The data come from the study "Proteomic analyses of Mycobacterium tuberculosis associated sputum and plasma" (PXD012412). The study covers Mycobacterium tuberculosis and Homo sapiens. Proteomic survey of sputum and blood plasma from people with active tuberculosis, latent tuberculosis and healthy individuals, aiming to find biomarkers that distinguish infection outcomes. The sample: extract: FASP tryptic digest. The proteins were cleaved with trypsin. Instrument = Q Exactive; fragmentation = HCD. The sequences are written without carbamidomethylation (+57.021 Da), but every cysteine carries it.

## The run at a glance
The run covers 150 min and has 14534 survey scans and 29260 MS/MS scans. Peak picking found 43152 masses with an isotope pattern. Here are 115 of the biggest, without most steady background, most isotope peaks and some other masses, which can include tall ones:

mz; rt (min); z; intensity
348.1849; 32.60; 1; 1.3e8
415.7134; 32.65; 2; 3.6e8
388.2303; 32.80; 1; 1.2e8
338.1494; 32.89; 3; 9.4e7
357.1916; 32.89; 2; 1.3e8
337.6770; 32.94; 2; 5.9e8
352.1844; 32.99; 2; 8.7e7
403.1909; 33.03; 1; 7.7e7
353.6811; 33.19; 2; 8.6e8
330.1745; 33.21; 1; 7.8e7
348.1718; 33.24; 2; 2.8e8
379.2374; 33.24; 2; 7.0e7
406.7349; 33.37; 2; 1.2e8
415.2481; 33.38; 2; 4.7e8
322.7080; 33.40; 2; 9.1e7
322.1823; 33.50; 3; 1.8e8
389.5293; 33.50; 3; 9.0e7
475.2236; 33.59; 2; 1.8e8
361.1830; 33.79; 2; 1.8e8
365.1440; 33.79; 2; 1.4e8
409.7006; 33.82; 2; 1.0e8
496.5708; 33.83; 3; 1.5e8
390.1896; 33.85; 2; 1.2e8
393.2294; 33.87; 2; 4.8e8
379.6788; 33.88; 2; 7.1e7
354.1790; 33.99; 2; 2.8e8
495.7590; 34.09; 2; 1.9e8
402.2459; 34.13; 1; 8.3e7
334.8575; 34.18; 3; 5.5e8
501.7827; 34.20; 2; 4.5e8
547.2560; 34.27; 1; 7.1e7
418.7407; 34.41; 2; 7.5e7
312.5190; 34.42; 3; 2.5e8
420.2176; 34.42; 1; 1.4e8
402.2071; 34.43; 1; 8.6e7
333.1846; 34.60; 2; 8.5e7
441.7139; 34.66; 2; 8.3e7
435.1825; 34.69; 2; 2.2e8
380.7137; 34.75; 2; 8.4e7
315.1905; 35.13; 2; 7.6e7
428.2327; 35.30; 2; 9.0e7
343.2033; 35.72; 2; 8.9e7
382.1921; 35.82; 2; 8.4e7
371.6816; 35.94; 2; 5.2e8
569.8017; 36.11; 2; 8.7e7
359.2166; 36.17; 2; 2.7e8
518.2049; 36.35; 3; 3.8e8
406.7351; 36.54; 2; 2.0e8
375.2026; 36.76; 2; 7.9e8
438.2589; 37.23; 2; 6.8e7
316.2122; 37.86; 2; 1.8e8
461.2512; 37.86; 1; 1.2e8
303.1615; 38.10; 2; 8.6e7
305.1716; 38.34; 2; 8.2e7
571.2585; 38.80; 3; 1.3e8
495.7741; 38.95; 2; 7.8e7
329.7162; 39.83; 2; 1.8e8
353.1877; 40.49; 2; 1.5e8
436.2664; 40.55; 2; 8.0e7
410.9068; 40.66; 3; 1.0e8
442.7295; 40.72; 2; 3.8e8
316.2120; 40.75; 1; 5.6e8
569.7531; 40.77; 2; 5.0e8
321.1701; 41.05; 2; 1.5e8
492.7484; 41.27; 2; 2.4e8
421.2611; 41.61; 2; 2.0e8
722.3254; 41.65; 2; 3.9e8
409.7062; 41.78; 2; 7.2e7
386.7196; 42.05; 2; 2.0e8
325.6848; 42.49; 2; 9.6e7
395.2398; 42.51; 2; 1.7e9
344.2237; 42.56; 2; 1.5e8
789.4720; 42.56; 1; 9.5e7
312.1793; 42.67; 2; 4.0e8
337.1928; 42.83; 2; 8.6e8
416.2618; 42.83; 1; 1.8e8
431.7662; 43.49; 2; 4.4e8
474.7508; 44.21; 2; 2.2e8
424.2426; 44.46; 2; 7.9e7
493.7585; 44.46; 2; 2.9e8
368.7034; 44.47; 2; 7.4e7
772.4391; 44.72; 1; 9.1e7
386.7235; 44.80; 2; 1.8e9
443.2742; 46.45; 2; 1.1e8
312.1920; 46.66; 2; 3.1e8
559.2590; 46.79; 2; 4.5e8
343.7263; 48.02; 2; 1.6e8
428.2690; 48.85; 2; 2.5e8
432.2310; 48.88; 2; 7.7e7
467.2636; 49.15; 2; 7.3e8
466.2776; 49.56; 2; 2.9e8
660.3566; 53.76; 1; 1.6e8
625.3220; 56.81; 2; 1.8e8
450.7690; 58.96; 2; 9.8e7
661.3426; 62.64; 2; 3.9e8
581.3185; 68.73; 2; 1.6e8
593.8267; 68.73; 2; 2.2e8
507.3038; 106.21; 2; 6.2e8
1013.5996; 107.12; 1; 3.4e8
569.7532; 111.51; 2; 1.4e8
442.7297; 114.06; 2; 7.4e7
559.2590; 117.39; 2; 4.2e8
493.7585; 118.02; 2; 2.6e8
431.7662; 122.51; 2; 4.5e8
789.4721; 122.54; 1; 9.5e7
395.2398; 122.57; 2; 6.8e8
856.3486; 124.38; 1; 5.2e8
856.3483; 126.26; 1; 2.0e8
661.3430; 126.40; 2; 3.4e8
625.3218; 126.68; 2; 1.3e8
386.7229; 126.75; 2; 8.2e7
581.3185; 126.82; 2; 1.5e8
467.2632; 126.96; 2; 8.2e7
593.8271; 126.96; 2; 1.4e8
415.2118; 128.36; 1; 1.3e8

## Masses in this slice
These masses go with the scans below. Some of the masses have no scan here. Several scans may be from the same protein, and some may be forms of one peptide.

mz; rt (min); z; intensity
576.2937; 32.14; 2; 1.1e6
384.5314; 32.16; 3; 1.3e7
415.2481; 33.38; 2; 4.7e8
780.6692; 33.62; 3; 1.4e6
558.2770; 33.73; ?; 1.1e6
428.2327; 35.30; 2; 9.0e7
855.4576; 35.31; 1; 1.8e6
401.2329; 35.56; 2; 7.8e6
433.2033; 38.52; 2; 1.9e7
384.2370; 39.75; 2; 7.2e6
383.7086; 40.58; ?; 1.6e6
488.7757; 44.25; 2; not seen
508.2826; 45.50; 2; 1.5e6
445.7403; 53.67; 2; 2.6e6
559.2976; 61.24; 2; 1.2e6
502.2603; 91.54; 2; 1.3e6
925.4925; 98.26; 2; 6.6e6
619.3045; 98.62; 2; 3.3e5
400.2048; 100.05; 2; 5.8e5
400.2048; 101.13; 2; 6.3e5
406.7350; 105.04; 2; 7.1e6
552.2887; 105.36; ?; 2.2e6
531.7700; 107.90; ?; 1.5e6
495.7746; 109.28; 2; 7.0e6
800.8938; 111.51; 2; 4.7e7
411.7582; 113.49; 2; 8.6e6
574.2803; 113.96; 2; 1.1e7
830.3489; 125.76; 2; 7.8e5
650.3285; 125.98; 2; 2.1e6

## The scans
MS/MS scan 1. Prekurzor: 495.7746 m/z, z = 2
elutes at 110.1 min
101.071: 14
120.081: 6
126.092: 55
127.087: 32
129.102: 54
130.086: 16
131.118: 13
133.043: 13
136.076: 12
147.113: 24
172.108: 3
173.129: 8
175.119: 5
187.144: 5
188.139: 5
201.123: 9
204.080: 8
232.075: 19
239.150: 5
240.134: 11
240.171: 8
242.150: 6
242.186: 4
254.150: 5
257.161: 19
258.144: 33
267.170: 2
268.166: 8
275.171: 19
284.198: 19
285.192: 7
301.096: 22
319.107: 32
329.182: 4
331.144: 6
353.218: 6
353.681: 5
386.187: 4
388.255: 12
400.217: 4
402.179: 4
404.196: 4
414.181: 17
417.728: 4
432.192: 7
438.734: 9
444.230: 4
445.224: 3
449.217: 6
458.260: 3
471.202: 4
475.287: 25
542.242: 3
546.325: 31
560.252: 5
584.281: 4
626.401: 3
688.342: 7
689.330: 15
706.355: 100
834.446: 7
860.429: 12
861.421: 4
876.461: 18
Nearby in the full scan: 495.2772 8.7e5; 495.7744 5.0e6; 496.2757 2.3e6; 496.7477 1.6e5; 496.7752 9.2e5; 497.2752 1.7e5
Candidates:
  (carb)-LKCASLQK (prob. 85%)
Protein: Albumin (ALB, P02768)
Fragment annotation:
y1: 147.113
y2: 275.171
y3: 388.255
y4: 475.287
y5: 546.325
y6: 706.355
y6++: 353.681
y7: 834.446
y7++: 417.728
b2: 285.192
b3: 445.224
y1-NH3: 130.086
y2-H2O: 257.161
y2-NH3: 258.144
y4-NH3: 458.260
y6-H2O: 688.342
y6-NH3: 689.330
b2-NH3: 268.166
a1: 129.102
int. SL-CO: 173.129
int. SL: 201.123
int. CA-CO: 204.080
int. CA: 232.075
int. LQ: 242.150
int. CAS-H2O: 301.096
int. CAS: 319.107
int. SLQ: 329.182
int. ASLQ: 400.217
int. CASL: 432.192
imm. Q: 101.071
imm. C(cam): 133.043

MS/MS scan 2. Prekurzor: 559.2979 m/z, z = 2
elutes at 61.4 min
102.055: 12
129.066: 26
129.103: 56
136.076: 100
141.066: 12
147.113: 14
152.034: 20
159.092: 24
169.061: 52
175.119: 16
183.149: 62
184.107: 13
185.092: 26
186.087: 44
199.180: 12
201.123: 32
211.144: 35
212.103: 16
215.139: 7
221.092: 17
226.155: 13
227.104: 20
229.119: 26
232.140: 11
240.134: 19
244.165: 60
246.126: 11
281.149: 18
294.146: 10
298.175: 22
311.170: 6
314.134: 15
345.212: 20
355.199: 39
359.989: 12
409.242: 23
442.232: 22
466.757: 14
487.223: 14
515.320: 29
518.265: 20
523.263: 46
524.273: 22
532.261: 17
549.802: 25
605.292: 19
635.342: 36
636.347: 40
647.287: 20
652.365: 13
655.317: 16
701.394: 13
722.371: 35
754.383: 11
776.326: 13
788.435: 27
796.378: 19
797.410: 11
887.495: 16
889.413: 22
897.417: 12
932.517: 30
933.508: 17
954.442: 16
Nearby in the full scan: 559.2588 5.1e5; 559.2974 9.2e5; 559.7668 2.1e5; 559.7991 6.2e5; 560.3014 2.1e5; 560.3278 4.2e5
Candidates:
  GQPLSPEKYV (prob. 99%)
Protein: Immunoglobulin heavy constant mu (IGHM, P01871)
Fragment annotation:
y2: 281.149
y3: 409.242
y5: 635.342
y6: 722.371
y8: 932.517
y8++: 466.757
b2: 186.087
b2-NH3: 169.061
int. PLS: 298.175
int. SPE: 314.134
int. PEK: 355.199
int. SPEK: 442.232
int. PEKY: 518.265
int. PLSPE: 524.273
int. PLSPEK: 652.365
imm. E: 102.055
imm. Y: 136.076

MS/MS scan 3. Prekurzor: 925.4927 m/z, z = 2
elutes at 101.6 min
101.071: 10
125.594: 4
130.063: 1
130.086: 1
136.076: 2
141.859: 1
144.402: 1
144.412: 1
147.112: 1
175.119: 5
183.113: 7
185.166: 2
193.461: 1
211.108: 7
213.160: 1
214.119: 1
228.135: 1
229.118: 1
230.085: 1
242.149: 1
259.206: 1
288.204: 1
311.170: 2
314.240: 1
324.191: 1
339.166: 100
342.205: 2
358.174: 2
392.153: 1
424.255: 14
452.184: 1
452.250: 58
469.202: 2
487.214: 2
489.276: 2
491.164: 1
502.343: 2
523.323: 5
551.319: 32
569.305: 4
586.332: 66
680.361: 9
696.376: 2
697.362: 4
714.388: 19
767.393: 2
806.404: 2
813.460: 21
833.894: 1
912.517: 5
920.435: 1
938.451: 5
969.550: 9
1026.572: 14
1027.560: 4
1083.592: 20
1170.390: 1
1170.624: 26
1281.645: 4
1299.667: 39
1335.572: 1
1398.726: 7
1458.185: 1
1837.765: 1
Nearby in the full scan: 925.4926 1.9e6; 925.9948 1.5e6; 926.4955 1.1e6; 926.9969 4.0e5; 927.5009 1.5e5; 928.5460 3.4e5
Candidates:
  GGIGLPGQSGSEGPVGPAGKK (prob. 40%)
Protein: Collagen alpha-3(V) chain (COL5A3, P25940), if the peptide is right
Fragment annotation:
y1: 147.112
y11: 1026.572
y12: 1083.592
y13: 1170.624
b3: 228.135
b8: 680.361
b9: 767.393
y1-NH3: 130.086
y14-NH3: 1281.645
b10-H2O: 806.404
imm. Q: 101.071

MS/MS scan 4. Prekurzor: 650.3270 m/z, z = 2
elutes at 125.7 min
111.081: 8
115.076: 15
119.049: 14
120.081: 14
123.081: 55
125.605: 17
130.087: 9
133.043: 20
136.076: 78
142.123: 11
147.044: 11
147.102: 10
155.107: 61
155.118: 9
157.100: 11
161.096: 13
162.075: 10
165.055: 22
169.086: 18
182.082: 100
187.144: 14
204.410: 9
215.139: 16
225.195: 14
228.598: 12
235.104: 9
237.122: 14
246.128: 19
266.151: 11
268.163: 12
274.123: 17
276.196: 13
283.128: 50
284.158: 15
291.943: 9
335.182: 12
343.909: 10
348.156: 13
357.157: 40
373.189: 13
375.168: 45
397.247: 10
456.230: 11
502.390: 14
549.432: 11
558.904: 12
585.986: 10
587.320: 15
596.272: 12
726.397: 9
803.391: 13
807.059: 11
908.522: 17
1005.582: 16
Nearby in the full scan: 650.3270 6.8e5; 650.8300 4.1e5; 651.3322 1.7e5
Candidates:
  LTCLVTDLTTY (prob. 99%)
Protein: Immunoglobulin heavy constant mu (IGHM, P01871) (or a close relative)
Fragment annotation:
y1: 182.082
y2: 283.128
b2: 215.139
b3: 375.168
b5: 587.320
b7: 803.391
b3-H2O: 357.157
a2: 187.144
int. CLV: 373.189
imm. C(cam): 133.043
imm. Y: 136.076

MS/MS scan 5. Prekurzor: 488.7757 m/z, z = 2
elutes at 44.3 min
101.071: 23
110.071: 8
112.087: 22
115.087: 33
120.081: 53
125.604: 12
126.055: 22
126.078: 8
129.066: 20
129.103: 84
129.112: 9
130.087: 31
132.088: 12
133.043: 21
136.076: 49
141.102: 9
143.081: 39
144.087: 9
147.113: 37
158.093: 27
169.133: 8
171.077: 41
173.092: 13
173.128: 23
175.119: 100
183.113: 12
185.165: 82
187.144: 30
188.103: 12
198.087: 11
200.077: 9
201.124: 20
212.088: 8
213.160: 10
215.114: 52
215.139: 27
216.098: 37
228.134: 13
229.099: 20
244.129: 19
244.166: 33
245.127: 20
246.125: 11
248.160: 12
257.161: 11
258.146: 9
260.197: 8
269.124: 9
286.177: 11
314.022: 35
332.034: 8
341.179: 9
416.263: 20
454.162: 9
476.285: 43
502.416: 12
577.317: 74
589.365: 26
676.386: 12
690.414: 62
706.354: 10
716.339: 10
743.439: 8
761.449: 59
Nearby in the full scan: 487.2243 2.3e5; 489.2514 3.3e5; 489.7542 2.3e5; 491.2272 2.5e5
Candidates:
  NTATLTISR (prob. 99%)
Protein: Immunoglobulin lambda variable 3-9 (IGLV3-9, A0A075B6K5) (or a close relative)
Fragment annotation:
y1: 175.119
y4: 476.285
y5: 589.365
y6: 690.414
y7: 761.449
b2: 216.098
y1-NH3: 158.093
y2-NH3: 245.127
y7-H2O: 743.439
b2-H2O: 198.087
b3-H2O: 269.124
a2: 188.103
int. ATL: 286.177
imm. R-NH3: 112.087
imm. R: 129.112

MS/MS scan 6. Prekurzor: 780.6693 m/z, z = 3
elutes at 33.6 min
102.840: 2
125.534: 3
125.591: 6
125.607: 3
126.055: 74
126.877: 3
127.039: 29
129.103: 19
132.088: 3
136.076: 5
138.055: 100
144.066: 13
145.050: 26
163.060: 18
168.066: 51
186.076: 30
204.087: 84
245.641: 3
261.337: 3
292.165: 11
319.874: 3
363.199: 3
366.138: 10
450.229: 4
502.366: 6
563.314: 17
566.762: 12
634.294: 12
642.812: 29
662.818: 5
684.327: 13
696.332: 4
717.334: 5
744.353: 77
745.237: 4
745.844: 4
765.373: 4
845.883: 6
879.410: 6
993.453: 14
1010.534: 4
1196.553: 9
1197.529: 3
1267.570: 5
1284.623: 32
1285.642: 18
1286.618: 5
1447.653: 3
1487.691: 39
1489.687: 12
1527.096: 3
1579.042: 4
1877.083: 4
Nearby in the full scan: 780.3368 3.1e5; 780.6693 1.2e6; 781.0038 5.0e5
Candidates:
  YKN(HexNAc2Hex4)NSDISSTR as its M+1 isotope (prob. 90%)
Protein: Immunoglobulin heavy constant mu (IGHM, P01871)
Fragment annotation:
y3: 363.199
y4: 450.229
y5: 563.314
y7: 765.373
y8: 879.410
y9: 993.453
b2: 292.165
HexNAc fragment: 138.055
HexNAc fragment: 144.066
HexNAc-2H2O: 168.066
HexNAc-H2O: 186.076
HexNAc: 204.087
HexHexNAc: 366.138
Y0++: 642.812
Y1++: 744.353
Y2++: 845.883
Y0: 1284.623
Y1: 1487.691
imm. Y: 136.076

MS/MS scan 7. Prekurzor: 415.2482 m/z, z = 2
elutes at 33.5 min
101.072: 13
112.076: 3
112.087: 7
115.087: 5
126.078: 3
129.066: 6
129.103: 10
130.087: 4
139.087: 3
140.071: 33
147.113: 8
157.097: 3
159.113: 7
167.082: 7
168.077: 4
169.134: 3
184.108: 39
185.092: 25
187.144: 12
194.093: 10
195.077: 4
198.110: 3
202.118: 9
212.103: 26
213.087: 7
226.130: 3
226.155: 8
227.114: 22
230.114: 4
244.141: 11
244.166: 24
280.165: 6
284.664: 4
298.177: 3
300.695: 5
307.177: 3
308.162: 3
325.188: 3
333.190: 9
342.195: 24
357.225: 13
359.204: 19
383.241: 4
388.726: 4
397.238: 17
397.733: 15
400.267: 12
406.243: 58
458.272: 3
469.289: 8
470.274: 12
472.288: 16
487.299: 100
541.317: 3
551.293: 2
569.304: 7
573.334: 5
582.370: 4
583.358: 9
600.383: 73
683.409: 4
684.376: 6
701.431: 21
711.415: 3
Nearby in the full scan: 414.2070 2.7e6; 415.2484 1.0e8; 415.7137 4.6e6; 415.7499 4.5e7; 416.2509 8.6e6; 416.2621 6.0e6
Candidates:
  QTISRPK (prob. 99%)
Protein: Immunoglobulin heavy constant mu (IGHM, P01871) (or a close relative)
Fragment annotation:
y1: 147.113
y2: 244.166
y3: 400.267
y4: 487.299
y5: 600.383
y5++: 300.695
y6: 701.431
b2: 230.114
b6++: 342.195
y1-H2O: 129.103
y1-NH3: 130.087
y2-H2O: 226.155
y3-NH3: 383.241
y4-H2O: 469.289
y4-NH3: 470.274
y5-H2O: 582.370
y5-NH3: 583.358
b2-H2O: 212.103
b2-NH3: 213.087
b3-H2O: 325.188
b5-NH3: 569.304
b5-H2O++: 284.664
b6-H2O++: 333.190
a1: 101.072
a2: 202.118
precursor-H2O++: 406.243
int. SR-H2O: 226.130
int. SR: 244.141
int. ISR: 357.225
int. TISR: 458.272
imm. R-NH3: 112.087

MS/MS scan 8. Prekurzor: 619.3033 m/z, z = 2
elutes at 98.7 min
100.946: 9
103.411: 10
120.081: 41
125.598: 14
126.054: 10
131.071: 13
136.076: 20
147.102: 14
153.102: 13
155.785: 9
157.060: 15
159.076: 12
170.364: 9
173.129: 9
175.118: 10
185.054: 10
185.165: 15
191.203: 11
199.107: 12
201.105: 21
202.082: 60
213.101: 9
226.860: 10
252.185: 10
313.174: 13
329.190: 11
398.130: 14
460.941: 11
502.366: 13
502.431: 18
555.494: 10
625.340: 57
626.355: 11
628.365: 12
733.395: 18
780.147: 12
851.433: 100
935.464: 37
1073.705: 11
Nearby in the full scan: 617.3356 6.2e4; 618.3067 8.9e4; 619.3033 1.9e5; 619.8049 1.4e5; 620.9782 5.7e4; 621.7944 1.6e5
Candidates:
  SAPMPEPQAPGR (prob. 80%)
Protein: Immunoglobulin heavy constant mu (IGHM, P01871) (or a close relative), if the peptide is right
Fragment annotation:
y1: 175.118
y3: 329.190
y6: 625.340
y6++: 313.174
y8: 851.433
b2: 159.076

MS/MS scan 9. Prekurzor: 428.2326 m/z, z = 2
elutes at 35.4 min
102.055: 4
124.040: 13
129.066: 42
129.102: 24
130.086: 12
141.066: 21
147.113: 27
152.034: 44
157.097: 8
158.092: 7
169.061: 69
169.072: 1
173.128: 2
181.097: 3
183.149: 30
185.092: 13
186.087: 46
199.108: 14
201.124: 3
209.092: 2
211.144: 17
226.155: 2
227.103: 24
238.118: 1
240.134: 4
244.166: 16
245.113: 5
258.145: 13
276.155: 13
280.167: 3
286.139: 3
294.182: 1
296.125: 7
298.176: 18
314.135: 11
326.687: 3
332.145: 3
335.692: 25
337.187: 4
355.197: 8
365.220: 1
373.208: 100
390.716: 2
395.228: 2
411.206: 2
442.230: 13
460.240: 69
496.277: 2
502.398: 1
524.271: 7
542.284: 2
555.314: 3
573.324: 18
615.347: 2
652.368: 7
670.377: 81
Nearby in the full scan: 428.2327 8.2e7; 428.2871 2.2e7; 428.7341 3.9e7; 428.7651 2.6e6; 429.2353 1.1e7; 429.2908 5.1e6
Compared with scan 2, this peptide measures about 262.13 Da lighter. Recurring here: scan 2's b2. Moved by the same mass, divided by the ion's charge: that scan's y3 to 147.113 (y1 here), y5 to 373.208 (y3 here), y6 to 460.240 (y4 here), y8 to 670.377 (y6 here), y8++ to 335.692 (y6++ here).
Candidates:
  GQPLSPEK (prob. 99%)
Protein: Immunoglobulin heavy constant mu (IGHM, P01871)
Fragment annotation:
y1: 147.113
y2: 276.155
y3: 373.208
y4: 460.240
y5: 573.324
y6: 670.377
y6++: 335.692
b2: 186.087
y1-H2O: 129.102
y1-NH3: 130.086
y2-H2O: 258.145
y3-H2O: 355.197
y4-H2O: 442.230
y5-H2O: 555.314
y6-H2O: 652.368
y6-H2O++: 326.687
y7-H2O++: 390.716
b2-NH3: 169.061
a2: 158.092
int. SP-CO: 157.097
int. LS-CO: 173.128
int. PL-CO: 183.149
int. SP: 185.092
int. PE-CO: 199.108
int. LS: 201.124
int. PE-H2O: 209.092
int. PL: 211.144
int. PE: 227.103
int. PLS-H2O: 280.167
int. SPE-H2O: 296.125
int. PLS: 298.176
int. SPE: 314.135
int. PLSP: 395.228
int. PLSPE: 524.271
imm. E: 102.055

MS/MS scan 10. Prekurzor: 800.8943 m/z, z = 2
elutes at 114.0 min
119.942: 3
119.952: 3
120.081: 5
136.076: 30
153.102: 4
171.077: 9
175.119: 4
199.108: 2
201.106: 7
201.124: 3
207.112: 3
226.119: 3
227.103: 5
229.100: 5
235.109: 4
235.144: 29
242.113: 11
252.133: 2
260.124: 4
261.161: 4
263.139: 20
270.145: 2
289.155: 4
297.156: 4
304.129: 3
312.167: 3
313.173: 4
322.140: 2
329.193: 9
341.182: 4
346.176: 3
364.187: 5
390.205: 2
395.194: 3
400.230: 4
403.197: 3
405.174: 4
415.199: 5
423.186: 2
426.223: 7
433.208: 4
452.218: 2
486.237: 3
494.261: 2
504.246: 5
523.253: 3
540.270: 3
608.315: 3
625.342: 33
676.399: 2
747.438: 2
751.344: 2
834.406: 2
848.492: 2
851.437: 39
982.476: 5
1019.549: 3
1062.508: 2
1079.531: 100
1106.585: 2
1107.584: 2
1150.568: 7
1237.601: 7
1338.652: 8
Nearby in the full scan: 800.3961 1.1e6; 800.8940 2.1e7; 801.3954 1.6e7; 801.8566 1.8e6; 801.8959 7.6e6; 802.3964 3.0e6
Candidates:
  YVTSAPMPEPQAPGR (prob. 99%)
Protein: Immunoglobulin heavy constant mu (IGHM, P01871) (or a close relative)
Fragment annotation:
y1: 175.119
y3: 329.193
y4: 400.230
y6: 625.342
y8: 851.437
y8++: 426.223
y9: 982.476
y10: 1079.531
y10++: 540.270
y11: 1150.568
y12: 1237.601
y13: 1338.652
b2: 263.139
b3: 364.187
y3-NH3: 312.167
y6-NH3: 608.315
y8-NH3: 834.406
y10-NH3: 1062.508
b3-H2O: 346.176
b4-H2O: 433.208
b5-H2O: 504.246
a2: 235.144
int. PE-CO: 199.108
int. PM-CO: 201.106
int. VT: 201.124
int. PQ: 226.119
int. PE: 227.103
int. PM: 229.100
int. TSA-H2O: 242.113
int. TSA: 260.124
int. PQA: 297.156
int. PEPQ: 452.218
int. PEPQA: 523.253
imm. Y: 136.076

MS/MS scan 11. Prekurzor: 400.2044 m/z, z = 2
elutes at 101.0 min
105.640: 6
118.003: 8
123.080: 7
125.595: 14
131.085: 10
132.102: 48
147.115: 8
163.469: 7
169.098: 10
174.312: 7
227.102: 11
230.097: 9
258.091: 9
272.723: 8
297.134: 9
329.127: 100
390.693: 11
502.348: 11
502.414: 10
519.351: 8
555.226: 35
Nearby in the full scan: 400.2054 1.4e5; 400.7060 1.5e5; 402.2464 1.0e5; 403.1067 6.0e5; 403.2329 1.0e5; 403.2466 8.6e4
Candidates:
  CPAPELL (prob. 90%)
Protein: Immunoglobulin gamma-1 heavy chain (P0DOX5) (or a close relative)
Fragment annotation:
y1: 132.102
b2: 258.091
b3: 329.127
b5: 555.226
a2: 230.097
int. PA: 169.098
int. PE: 227.102

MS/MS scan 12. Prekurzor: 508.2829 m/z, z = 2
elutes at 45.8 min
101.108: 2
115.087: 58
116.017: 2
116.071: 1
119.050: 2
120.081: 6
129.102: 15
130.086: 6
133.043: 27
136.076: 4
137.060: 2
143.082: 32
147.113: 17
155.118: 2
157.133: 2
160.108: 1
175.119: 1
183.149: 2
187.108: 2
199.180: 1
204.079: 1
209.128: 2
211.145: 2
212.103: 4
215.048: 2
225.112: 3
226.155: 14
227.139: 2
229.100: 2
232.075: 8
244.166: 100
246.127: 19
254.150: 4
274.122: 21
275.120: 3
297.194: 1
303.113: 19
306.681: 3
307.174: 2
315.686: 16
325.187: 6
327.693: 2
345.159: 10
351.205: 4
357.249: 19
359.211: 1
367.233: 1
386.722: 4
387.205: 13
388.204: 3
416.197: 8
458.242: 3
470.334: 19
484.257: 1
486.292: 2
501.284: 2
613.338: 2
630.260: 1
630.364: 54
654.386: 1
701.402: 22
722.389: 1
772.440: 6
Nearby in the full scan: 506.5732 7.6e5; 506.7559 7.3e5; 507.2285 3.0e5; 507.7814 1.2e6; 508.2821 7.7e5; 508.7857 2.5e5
Candidates:
  DKAACLLPK (prob. 99%)
Protein: Albumin (ALB, P02768)
Fragment annotation:
y1: 147.113
y2: 244.166
y3: 357.249
y4: 470.334
y5: 630.364
y5++: 315.686
y6: 701.402
y6++: 351.205
y7: 772.440
y7++: 386.722
y1-H2O: 129.102
y1-NH3: 130.086
y2-H2O: 226.155
y2-NH3: 227.139
y5-NH3: 613.338
y5-NH3++: 307.174
int. AA-CO: 115.087
int. AA: 143.082
int. LP-CO: 183.149
int. AC-CO: 204.079
int. LP: 211.145
int. AC: 232.075
int. CL-CO: 246.127
int. CL: 274.122
int. AAC: 303.113
int. ACL: 345.159
int. CLL: 387.205
int. AACL: 416.197
int. ACLL: 458.242
int. CLLP: 484.257
imm. K: 101.108
imm. C(cam): 133.043

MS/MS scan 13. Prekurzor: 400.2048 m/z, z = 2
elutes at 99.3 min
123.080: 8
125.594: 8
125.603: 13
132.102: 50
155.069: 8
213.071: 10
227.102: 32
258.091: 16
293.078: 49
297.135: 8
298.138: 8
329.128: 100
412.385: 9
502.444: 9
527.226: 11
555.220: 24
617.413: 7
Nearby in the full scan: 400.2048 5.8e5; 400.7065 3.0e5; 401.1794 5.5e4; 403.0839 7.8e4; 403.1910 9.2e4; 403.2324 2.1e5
The same precursor as scan 11, but 2 min earlier. The peaks in common include that scan's b2, b3, b5 and y1.
Candidates:
  CPAPELL (prob. 90%)
Protein: Immunoglobulin gamma-1 heavy chain (P0DOX5) (or a close relative)
Fragment annotation:
y1: 132.102
b2: 258.091
b3: 329.128
b5: 555.220
a5: 527.226
int. PE: 227.102
int. APE: 298.138

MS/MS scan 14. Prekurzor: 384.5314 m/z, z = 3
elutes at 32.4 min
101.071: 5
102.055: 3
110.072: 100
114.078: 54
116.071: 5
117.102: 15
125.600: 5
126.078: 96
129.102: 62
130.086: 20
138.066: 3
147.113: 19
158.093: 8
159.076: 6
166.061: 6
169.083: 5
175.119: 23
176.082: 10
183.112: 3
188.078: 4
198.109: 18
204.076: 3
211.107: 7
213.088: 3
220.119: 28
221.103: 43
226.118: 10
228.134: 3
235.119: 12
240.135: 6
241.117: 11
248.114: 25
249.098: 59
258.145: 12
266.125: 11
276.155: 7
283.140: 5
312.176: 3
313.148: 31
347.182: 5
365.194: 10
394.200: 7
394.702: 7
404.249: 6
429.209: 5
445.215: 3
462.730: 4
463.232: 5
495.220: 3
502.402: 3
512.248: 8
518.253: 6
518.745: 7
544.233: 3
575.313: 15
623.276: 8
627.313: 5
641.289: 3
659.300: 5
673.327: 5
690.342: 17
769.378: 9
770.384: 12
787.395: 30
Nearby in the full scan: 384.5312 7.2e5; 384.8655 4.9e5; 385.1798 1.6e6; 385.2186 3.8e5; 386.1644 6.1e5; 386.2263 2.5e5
Candidates:
  VQHPN(deam)GNKEK (prob. 98%)
Protein: Immunoglobulin heavy constant mu (IGHM, P01871)
Fragment annotation:
y1: 147.113
y2: 276.155
y3: 404.249
y5: 575.313
y6: 690.342
y7: 787.395
y7++: 394.200
y8++: 462.730
b2: 228.134
b3: 365.194
y1-H2O: 129.102
y1-NH3: 130.086
y2-H2O: 258.145
y7-H2O: 769.378
b2-NH3: 211.107
b3-H2O: 347.182
b4-NH3: 445.215
int. GNKE: 429.209
int. PN(deam)GNK: 512.248
int. PN(deam)GNKE: 641.289
imm. Q: 101.071
imm. E: 102.055
imm. H: 110.072
y8++ isotope: 463.232

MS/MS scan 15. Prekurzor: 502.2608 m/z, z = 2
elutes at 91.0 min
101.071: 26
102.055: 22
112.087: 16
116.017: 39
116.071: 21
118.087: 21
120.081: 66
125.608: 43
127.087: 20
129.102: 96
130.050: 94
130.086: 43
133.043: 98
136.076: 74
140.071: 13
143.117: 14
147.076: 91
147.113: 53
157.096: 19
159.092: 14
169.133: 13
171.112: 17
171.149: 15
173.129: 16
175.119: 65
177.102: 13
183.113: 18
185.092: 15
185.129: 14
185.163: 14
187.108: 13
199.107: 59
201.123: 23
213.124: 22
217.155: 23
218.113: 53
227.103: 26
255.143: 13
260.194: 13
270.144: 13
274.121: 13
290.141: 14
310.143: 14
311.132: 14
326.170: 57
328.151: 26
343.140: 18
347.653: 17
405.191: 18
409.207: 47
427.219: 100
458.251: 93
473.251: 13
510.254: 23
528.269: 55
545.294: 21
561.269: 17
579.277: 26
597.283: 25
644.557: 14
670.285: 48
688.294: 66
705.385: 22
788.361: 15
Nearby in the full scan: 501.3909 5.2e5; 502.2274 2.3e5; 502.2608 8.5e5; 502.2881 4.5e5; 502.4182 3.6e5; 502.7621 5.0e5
Candidates:
  TPEVTCVVV (prob. 99%)
Protein: Immunoglobulin gamma-1 heavy chain (P0DOX5) (or a close relative)
Fragment annotation:
y1: 118.087
y2: 217.155
b2: 199.107
b3: 328.151
b4: 427.219
b5: 528.269
b6: 688.294
b3-H2O: 310.143
b4-H2O: 409.207
b5-H2O: 510.254
b6-H2O: 670.285
a2: 171.112
int. PEV: 326.170
imm. E: 102.055
imm. C(cam): 133.043

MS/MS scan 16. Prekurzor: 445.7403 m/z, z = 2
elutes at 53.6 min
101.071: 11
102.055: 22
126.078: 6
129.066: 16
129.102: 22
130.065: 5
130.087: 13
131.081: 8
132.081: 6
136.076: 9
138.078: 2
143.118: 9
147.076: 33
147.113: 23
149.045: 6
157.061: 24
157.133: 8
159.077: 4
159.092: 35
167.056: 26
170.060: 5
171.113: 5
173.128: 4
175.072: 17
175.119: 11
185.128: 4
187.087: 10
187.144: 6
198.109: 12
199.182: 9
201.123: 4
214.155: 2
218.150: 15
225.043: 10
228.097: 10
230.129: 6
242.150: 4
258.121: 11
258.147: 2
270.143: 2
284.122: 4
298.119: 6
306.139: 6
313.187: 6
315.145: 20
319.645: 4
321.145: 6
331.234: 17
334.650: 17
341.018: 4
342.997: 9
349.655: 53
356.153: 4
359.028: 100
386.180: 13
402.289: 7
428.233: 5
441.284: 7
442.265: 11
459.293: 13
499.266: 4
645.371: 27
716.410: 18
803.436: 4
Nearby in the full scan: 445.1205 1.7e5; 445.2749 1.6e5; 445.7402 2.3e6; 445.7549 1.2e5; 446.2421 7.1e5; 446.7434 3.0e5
Candidates:
  SSAWQLAK (prob. 99%)
Protein: BPI fold-containing family A member 2 (BPIFA2, Q96DR5)
Fragment annotation:
y1: 147.113
y2: 218.150
y3: 331.234
y4: 459.293
y5: 645.371
y6: 716.410
y7: 803.436
b2: 175.072
y1-H2O: 129.102
y1-NH3: 130.087
y2-NH3: 201.123
y4-H2O: 441.284
y4-NH3: 442.265
b2-H2O: 157.061
b3-H2O: 228.097
a2: 147.076
int. QLA: 313.187
int. AWQ: 386.180
int. AWQL: 499.266
imm. Q: 101.071
imm. W: 159.092

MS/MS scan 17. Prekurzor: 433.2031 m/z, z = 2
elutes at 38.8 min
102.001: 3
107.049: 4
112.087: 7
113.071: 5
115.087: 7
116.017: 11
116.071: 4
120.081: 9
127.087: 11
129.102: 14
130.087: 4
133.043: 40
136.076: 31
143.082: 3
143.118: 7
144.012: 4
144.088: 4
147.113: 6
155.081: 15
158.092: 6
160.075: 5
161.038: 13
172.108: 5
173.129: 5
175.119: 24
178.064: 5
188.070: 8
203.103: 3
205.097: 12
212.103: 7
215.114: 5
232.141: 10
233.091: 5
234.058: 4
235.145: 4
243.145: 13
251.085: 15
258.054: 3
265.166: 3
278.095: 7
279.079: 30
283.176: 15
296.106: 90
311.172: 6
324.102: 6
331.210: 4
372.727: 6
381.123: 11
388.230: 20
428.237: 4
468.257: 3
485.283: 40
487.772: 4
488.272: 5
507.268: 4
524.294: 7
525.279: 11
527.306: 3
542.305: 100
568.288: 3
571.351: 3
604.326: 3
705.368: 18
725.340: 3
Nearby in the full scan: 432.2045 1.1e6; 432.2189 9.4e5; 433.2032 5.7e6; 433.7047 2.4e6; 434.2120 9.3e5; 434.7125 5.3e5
Candidates:
  CYGPGVGR (prob. 99%)
Protein: CD5 antigen-like (CD5L, O43866)
Fragment annotation:
y1: 175.119
y2: 232.141
y3: 331.210
y4: 388.230
y5: 485.283
y5++: 243.145
y6: 542.305
y7: 705.368
b2: 324.102
b3: 381.123
y1-NH3: 158.092
y2-NH3: 215.114
y5-NH3: 468.257
y6-NH3: 525.279
a1: 133.043
a2: 296.106
int. GP-CO: 127.087
int. GP: 155.081
int. GPG: 212.103
int. GPGV: 311.172
imm. R-NH3: 112.087
imm. Y: 136.076

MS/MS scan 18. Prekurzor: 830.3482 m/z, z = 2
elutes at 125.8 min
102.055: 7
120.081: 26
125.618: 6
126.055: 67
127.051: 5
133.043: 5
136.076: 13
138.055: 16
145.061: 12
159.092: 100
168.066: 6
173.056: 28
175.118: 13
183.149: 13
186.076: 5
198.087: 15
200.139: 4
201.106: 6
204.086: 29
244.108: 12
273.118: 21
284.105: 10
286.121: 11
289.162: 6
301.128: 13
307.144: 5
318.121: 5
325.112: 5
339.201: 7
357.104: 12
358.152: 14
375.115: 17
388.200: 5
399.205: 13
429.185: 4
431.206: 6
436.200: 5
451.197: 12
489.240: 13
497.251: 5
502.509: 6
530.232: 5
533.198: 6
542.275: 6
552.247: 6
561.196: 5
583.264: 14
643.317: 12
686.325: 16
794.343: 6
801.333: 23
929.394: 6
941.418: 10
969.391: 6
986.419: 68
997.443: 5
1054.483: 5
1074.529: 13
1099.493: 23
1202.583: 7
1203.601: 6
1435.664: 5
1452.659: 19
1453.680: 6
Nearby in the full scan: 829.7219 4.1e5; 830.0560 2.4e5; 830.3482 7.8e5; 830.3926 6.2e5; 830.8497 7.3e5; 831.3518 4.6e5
Candidates:
  (carb)-ESDWLGQSMFTCR (prob. 90%)
Protein: Immunoglobulin heavy constant mu (IGHM, P01871)
Fragment annotation:
y1: 175.118
y3: 436.200
y4: 583.264
y6: 801.333
y7: 929.394
y8: 986.419
y9: 1099.493
b1: 173.056
b3: 375.115
b4: 561.196
y2-NH3: 318.121
y8-NH3: 969.391
b3-H2O: 357.104
a1: 145.061
a4: 533.198
int. GQS: 273.118
imm. E: 102.055
imm. F: 120.081
imm. C(cam): 133.043
imm. W: 159.092

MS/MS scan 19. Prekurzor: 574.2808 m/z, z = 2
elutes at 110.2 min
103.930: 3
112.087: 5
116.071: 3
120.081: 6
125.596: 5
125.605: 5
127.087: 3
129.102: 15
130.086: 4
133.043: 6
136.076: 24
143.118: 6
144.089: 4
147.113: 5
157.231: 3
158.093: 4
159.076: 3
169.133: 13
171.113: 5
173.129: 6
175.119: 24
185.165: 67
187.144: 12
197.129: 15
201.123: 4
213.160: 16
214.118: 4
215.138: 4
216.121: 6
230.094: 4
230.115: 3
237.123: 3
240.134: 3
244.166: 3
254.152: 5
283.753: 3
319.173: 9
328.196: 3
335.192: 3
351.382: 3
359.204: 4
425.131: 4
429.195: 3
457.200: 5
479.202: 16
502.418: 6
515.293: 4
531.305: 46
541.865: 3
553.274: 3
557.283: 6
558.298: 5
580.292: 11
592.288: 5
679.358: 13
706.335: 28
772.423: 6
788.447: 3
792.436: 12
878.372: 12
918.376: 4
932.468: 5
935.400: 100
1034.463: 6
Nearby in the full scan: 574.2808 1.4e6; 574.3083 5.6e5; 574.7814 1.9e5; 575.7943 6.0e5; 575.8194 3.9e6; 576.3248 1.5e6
Candidates:
  LVGGDNLCSGR (prob. 99%)
Protein: CD5 antigen-like (CD5L, O43866)
Fragment annotation:
y1: 175.119
y3: 319.173
y4: 479.202
y5: 592.288
y6: 706.335
y8: 878.372
y9: 935.400
y10: 1034.463
b2: 213.160
y1-NH3: 158.093
y9-NH3: 918.376
a2: 185.165
int. VGG: 214.118
imm. R-NH3: 112.087
imm. C(cam): 133.043

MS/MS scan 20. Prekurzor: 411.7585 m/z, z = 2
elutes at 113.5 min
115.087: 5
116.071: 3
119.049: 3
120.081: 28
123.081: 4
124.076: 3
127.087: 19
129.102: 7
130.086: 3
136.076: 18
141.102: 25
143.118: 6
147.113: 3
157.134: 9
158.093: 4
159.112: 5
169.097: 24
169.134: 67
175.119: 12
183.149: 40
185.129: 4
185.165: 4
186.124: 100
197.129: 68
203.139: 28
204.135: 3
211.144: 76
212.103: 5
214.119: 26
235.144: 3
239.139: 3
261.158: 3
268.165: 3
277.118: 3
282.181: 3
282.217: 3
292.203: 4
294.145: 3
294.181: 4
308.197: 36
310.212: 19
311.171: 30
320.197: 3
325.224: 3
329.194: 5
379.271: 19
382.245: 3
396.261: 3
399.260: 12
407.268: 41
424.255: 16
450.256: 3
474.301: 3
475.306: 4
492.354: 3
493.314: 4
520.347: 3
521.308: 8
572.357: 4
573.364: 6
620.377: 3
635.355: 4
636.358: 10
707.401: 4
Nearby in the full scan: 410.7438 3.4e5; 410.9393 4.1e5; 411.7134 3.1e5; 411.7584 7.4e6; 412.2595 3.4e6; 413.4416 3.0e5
Candidates:
  NVPLPVIA (prob. 95%)
Protein: Immunoglobulin heavy constant mu (IGHM, P01871) (or a close relative)
Fragment annotation:
y2: 203.139
y4: 399.260
b2: 214.119
b3: 311.171
b4: 424.255
b5: 521.308
b6: 620.377
y2-H2O: 185.129
b3-NH3: 294.145
a2: 186.124
a4: 396.261
a5: 493.314
int. PLP: 308.197
int. VPL: 310.212
int. VPLP: 407.268
int. PLPVI: 520.347

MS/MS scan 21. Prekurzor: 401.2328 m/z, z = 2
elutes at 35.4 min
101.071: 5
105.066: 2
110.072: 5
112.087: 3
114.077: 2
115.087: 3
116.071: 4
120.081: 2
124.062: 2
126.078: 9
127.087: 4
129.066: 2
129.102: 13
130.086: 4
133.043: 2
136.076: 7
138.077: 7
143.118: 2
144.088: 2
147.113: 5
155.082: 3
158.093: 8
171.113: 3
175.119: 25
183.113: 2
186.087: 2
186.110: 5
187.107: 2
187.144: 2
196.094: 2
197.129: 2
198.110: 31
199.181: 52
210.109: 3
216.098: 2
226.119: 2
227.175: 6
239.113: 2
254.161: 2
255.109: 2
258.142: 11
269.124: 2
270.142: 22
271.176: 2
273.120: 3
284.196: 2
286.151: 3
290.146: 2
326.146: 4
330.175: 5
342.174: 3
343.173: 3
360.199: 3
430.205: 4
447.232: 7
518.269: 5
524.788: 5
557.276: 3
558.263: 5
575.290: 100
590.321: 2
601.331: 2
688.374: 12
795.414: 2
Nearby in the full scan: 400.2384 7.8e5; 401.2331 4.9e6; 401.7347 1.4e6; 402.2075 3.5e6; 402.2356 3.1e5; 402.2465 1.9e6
Candidates:
  LIGASGQR (prob. 99%)
Protein: Complement C3 (C3, P01024)
Fragment annotation:
y1: 175.119
y3: 360.199
y4: 447.232
y5: 518.269
y6: 575.290
y7: 688.374
b2: 227.175
b3: 284.196
y1-NH3: 158.093
y2-NH3: 286.151
y3-NH3: 343.173
y4-NH3: 430.205
y6-H2O: 557.276
y6-NH3: 558.263
a2: 199.181
int. GA: 129.066
int. IG-CO: 143.118
int. IG: 171.113
int. GQ: 186.087
int. GAS: 216.098
int. SGQ-H2O: 255.109
int. SGQ: 273.120
imm. Q: 101.071
imm. R-NH3: 112.087

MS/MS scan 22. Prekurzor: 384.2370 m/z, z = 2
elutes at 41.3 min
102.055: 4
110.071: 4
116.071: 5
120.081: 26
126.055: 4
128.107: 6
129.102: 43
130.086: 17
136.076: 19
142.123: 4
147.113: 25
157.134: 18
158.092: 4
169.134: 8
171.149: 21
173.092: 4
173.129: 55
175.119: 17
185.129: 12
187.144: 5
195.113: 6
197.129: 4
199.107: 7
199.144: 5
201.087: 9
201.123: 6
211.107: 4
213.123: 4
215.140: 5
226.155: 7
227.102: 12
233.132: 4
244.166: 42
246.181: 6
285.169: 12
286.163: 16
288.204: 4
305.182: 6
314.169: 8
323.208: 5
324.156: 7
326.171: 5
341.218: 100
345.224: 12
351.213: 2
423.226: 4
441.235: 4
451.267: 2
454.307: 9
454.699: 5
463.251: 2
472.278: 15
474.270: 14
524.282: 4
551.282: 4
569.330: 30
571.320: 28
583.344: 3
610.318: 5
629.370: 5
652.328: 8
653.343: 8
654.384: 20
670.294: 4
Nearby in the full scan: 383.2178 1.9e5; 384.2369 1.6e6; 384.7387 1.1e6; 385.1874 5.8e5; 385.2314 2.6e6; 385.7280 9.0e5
Candidates:
  IAELPPK (prob. 99%)
Protein: Immunoglobulin heavy constant mu (IGHM, P01871) (or a close relative)
Fragment annotation:
y1: 147.113
y2: 244.166
y3: 341.218
y4: 454.307
y5: 583.344
y6: 654.384
b2: 185.129
b3: 314.169
y1-H2O: 129.102
y1-NH3: 130.086
y2-H2O: 226.155
y3-H2O: 323.208
a2: 157.134
imm. E: 102.055

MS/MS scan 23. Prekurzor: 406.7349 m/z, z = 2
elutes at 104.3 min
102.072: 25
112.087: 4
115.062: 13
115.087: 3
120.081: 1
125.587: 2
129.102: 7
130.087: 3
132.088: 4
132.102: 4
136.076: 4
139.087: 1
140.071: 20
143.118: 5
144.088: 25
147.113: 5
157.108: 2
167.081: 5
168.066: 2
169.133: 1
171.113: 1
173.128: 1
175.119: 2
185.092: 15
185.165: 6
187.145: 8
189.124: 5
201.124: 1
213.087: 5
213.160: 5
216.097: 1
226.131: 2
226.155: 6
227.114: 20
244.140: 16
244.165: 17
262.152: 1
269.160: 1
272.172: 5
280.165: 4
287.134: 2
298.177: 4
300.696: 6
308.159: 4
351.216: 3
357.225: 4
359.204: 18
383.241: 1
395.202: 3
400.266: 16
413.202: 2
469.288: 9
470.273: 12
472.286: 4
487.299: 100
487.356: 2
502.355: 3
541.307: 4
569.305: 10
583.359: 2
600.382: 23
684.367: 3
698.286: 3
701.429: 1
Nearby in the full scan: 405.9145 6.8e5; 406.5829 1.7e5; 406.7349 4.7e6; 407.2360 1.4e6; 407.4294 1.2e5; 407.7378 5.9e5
Against scan 7, this peptide measures about 17.03 Da lighter. Shared peaks include scan 7's y1, y2, y3, y4, y5, y5++ and y6. Shifted by that mass: that scan's b2 to 213.087.
Candidates:
  (pyro)-QTISRPK (prob. 99%)
Protein: Immunoglobulin heavy constant mu (IGHM, P01871) (or a close relative)
Fragment annotation:
y1: 147.113
y2: 244.165
y3: 400.266
y4: 487.299
y5: 600.382
y5++: 300.696
y6: 701.429
y6++: 351.216
b2: 213.087
b4: 413.202
b5: 569.305
y1-H2O: 129.102
y1-NH3: 130.087
y2-H2O: 226.155
y3-NH3: 383.241
y4-H2O: 469.288
y4-NH3: 470.273
y5-NH3: 583.359
b3-H2O: 308.159
a2: 185.092
a3: 298.177
a5: 541.307
int. IS-CO: 173.128
int. IS: 201.124
int. SR-H2O: 226.131
int. SR: 244.140
int. ISR: 357.225
imm. R-NH3: 112.087

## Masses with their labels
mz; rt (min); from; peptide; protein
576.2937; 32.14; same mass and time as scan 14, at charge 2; VQHPN(deam)GNKEK; IGHM
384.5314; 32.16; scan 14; VQHPN(deam)GNKEK; IGHM
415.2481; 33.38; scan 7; QTISRPK; IGHM (or a close relative)
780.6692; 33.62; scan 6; YKN(HexNAc2Hex4)NSDISSTR as its M+1 isotope; IGHM
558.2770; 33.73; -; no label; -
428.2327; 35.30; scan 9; GQPLSPEK; IGHM
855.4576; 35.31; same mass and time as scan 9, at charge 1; GQPLSPEK; IGHM
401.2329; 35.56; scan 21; LIGASGQR; C3
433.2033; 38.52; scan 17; CYGPGVGR; CD5L
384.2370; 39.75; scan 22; IAELPPK; IGHM (or a close relative)
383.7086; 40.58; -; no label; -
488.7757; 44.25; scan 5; NTATLTISR; IGLV3-9 (or a close relative)
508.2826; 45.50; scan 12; DKAACLLPK; ALB
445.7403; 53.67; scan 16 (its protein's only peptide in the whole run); SSAWQLAK; BPIFA2 (rests on one peptide)
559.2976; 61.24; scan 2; GQPLSPEKYV; IGHM
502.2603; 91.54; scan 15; TPEVTCVVV; Immunoglobulin gamma-1 heavy chain (P0DOX5) (or a close relative)
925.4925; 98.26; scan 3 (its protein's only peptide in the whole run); GGIGLPGQSGSEGPVGPAGKK (only a guess); COL5A3, if the peptide is right (rests on one peptide)
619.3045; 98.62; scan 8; SAPMPEPQAPGR (uncertain); IGHM (or a close relative), if the peptide is right
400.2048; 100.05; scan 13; CPAPELL; Immunoglobulin gamma-1 heavy chain (P0DOX5) (or a close relative)
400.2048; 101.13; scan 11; CPAPELL; Immunoglobulin gamma-1 heavy chain (P0DOX5) (or a close relative)
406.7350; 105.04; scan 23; (pyro)-QTISRPK; IGHM (or a close relative)
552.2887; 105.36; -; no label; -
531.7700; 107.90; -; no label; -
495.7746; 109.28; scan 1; (carb)-LKCASLQK; ALB
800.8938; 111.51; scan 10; YVTSAPMPEPQAPGR; IGHM (or a close relative)
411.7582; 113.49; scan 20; NVPLPVIA; IGHM (or a close relative)
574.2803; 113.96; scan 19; LVGGDNLCSGR; CD5L
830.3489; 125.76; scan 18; (carb)-ESDWLGQSMFTCR; IGHM
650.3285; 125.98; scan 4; LTCLVTDLTTY; IGHM (or a close relative)

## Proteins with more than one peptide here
- Scans 1 and 12: 2 peptides of Albumin (ALB, P02768). These scans cover residues 197-205 and 222-229 of its 609 residues.
- Scans 2, 4, 6, 7, 9, 10, 14, 18, 20, 22 and 23: 10 peptides of Immunoglobulin heavy constant mu (IGHM, P01871). These scans cover residues 44-54, 90-112, 186-198, 242-252, 316-322 and 369-391 of its 474 residues. 5 of the peptides could also come from a close relative. Scan 8 may belong here too.
- Scans 11, 13 and 15: 2 peptides of Immunoglobulin gamma-1 heavy chain (P0DOX5). These scans cover residues 231-237 and 258-266 of its 449 residues. Each could also come from a close relative.
- Scans 17 and 19: 2 peptides of CD5 antigen-like (CD5L, O43866). These scans cover residues 246-256 and 300-307 of its 347 residues.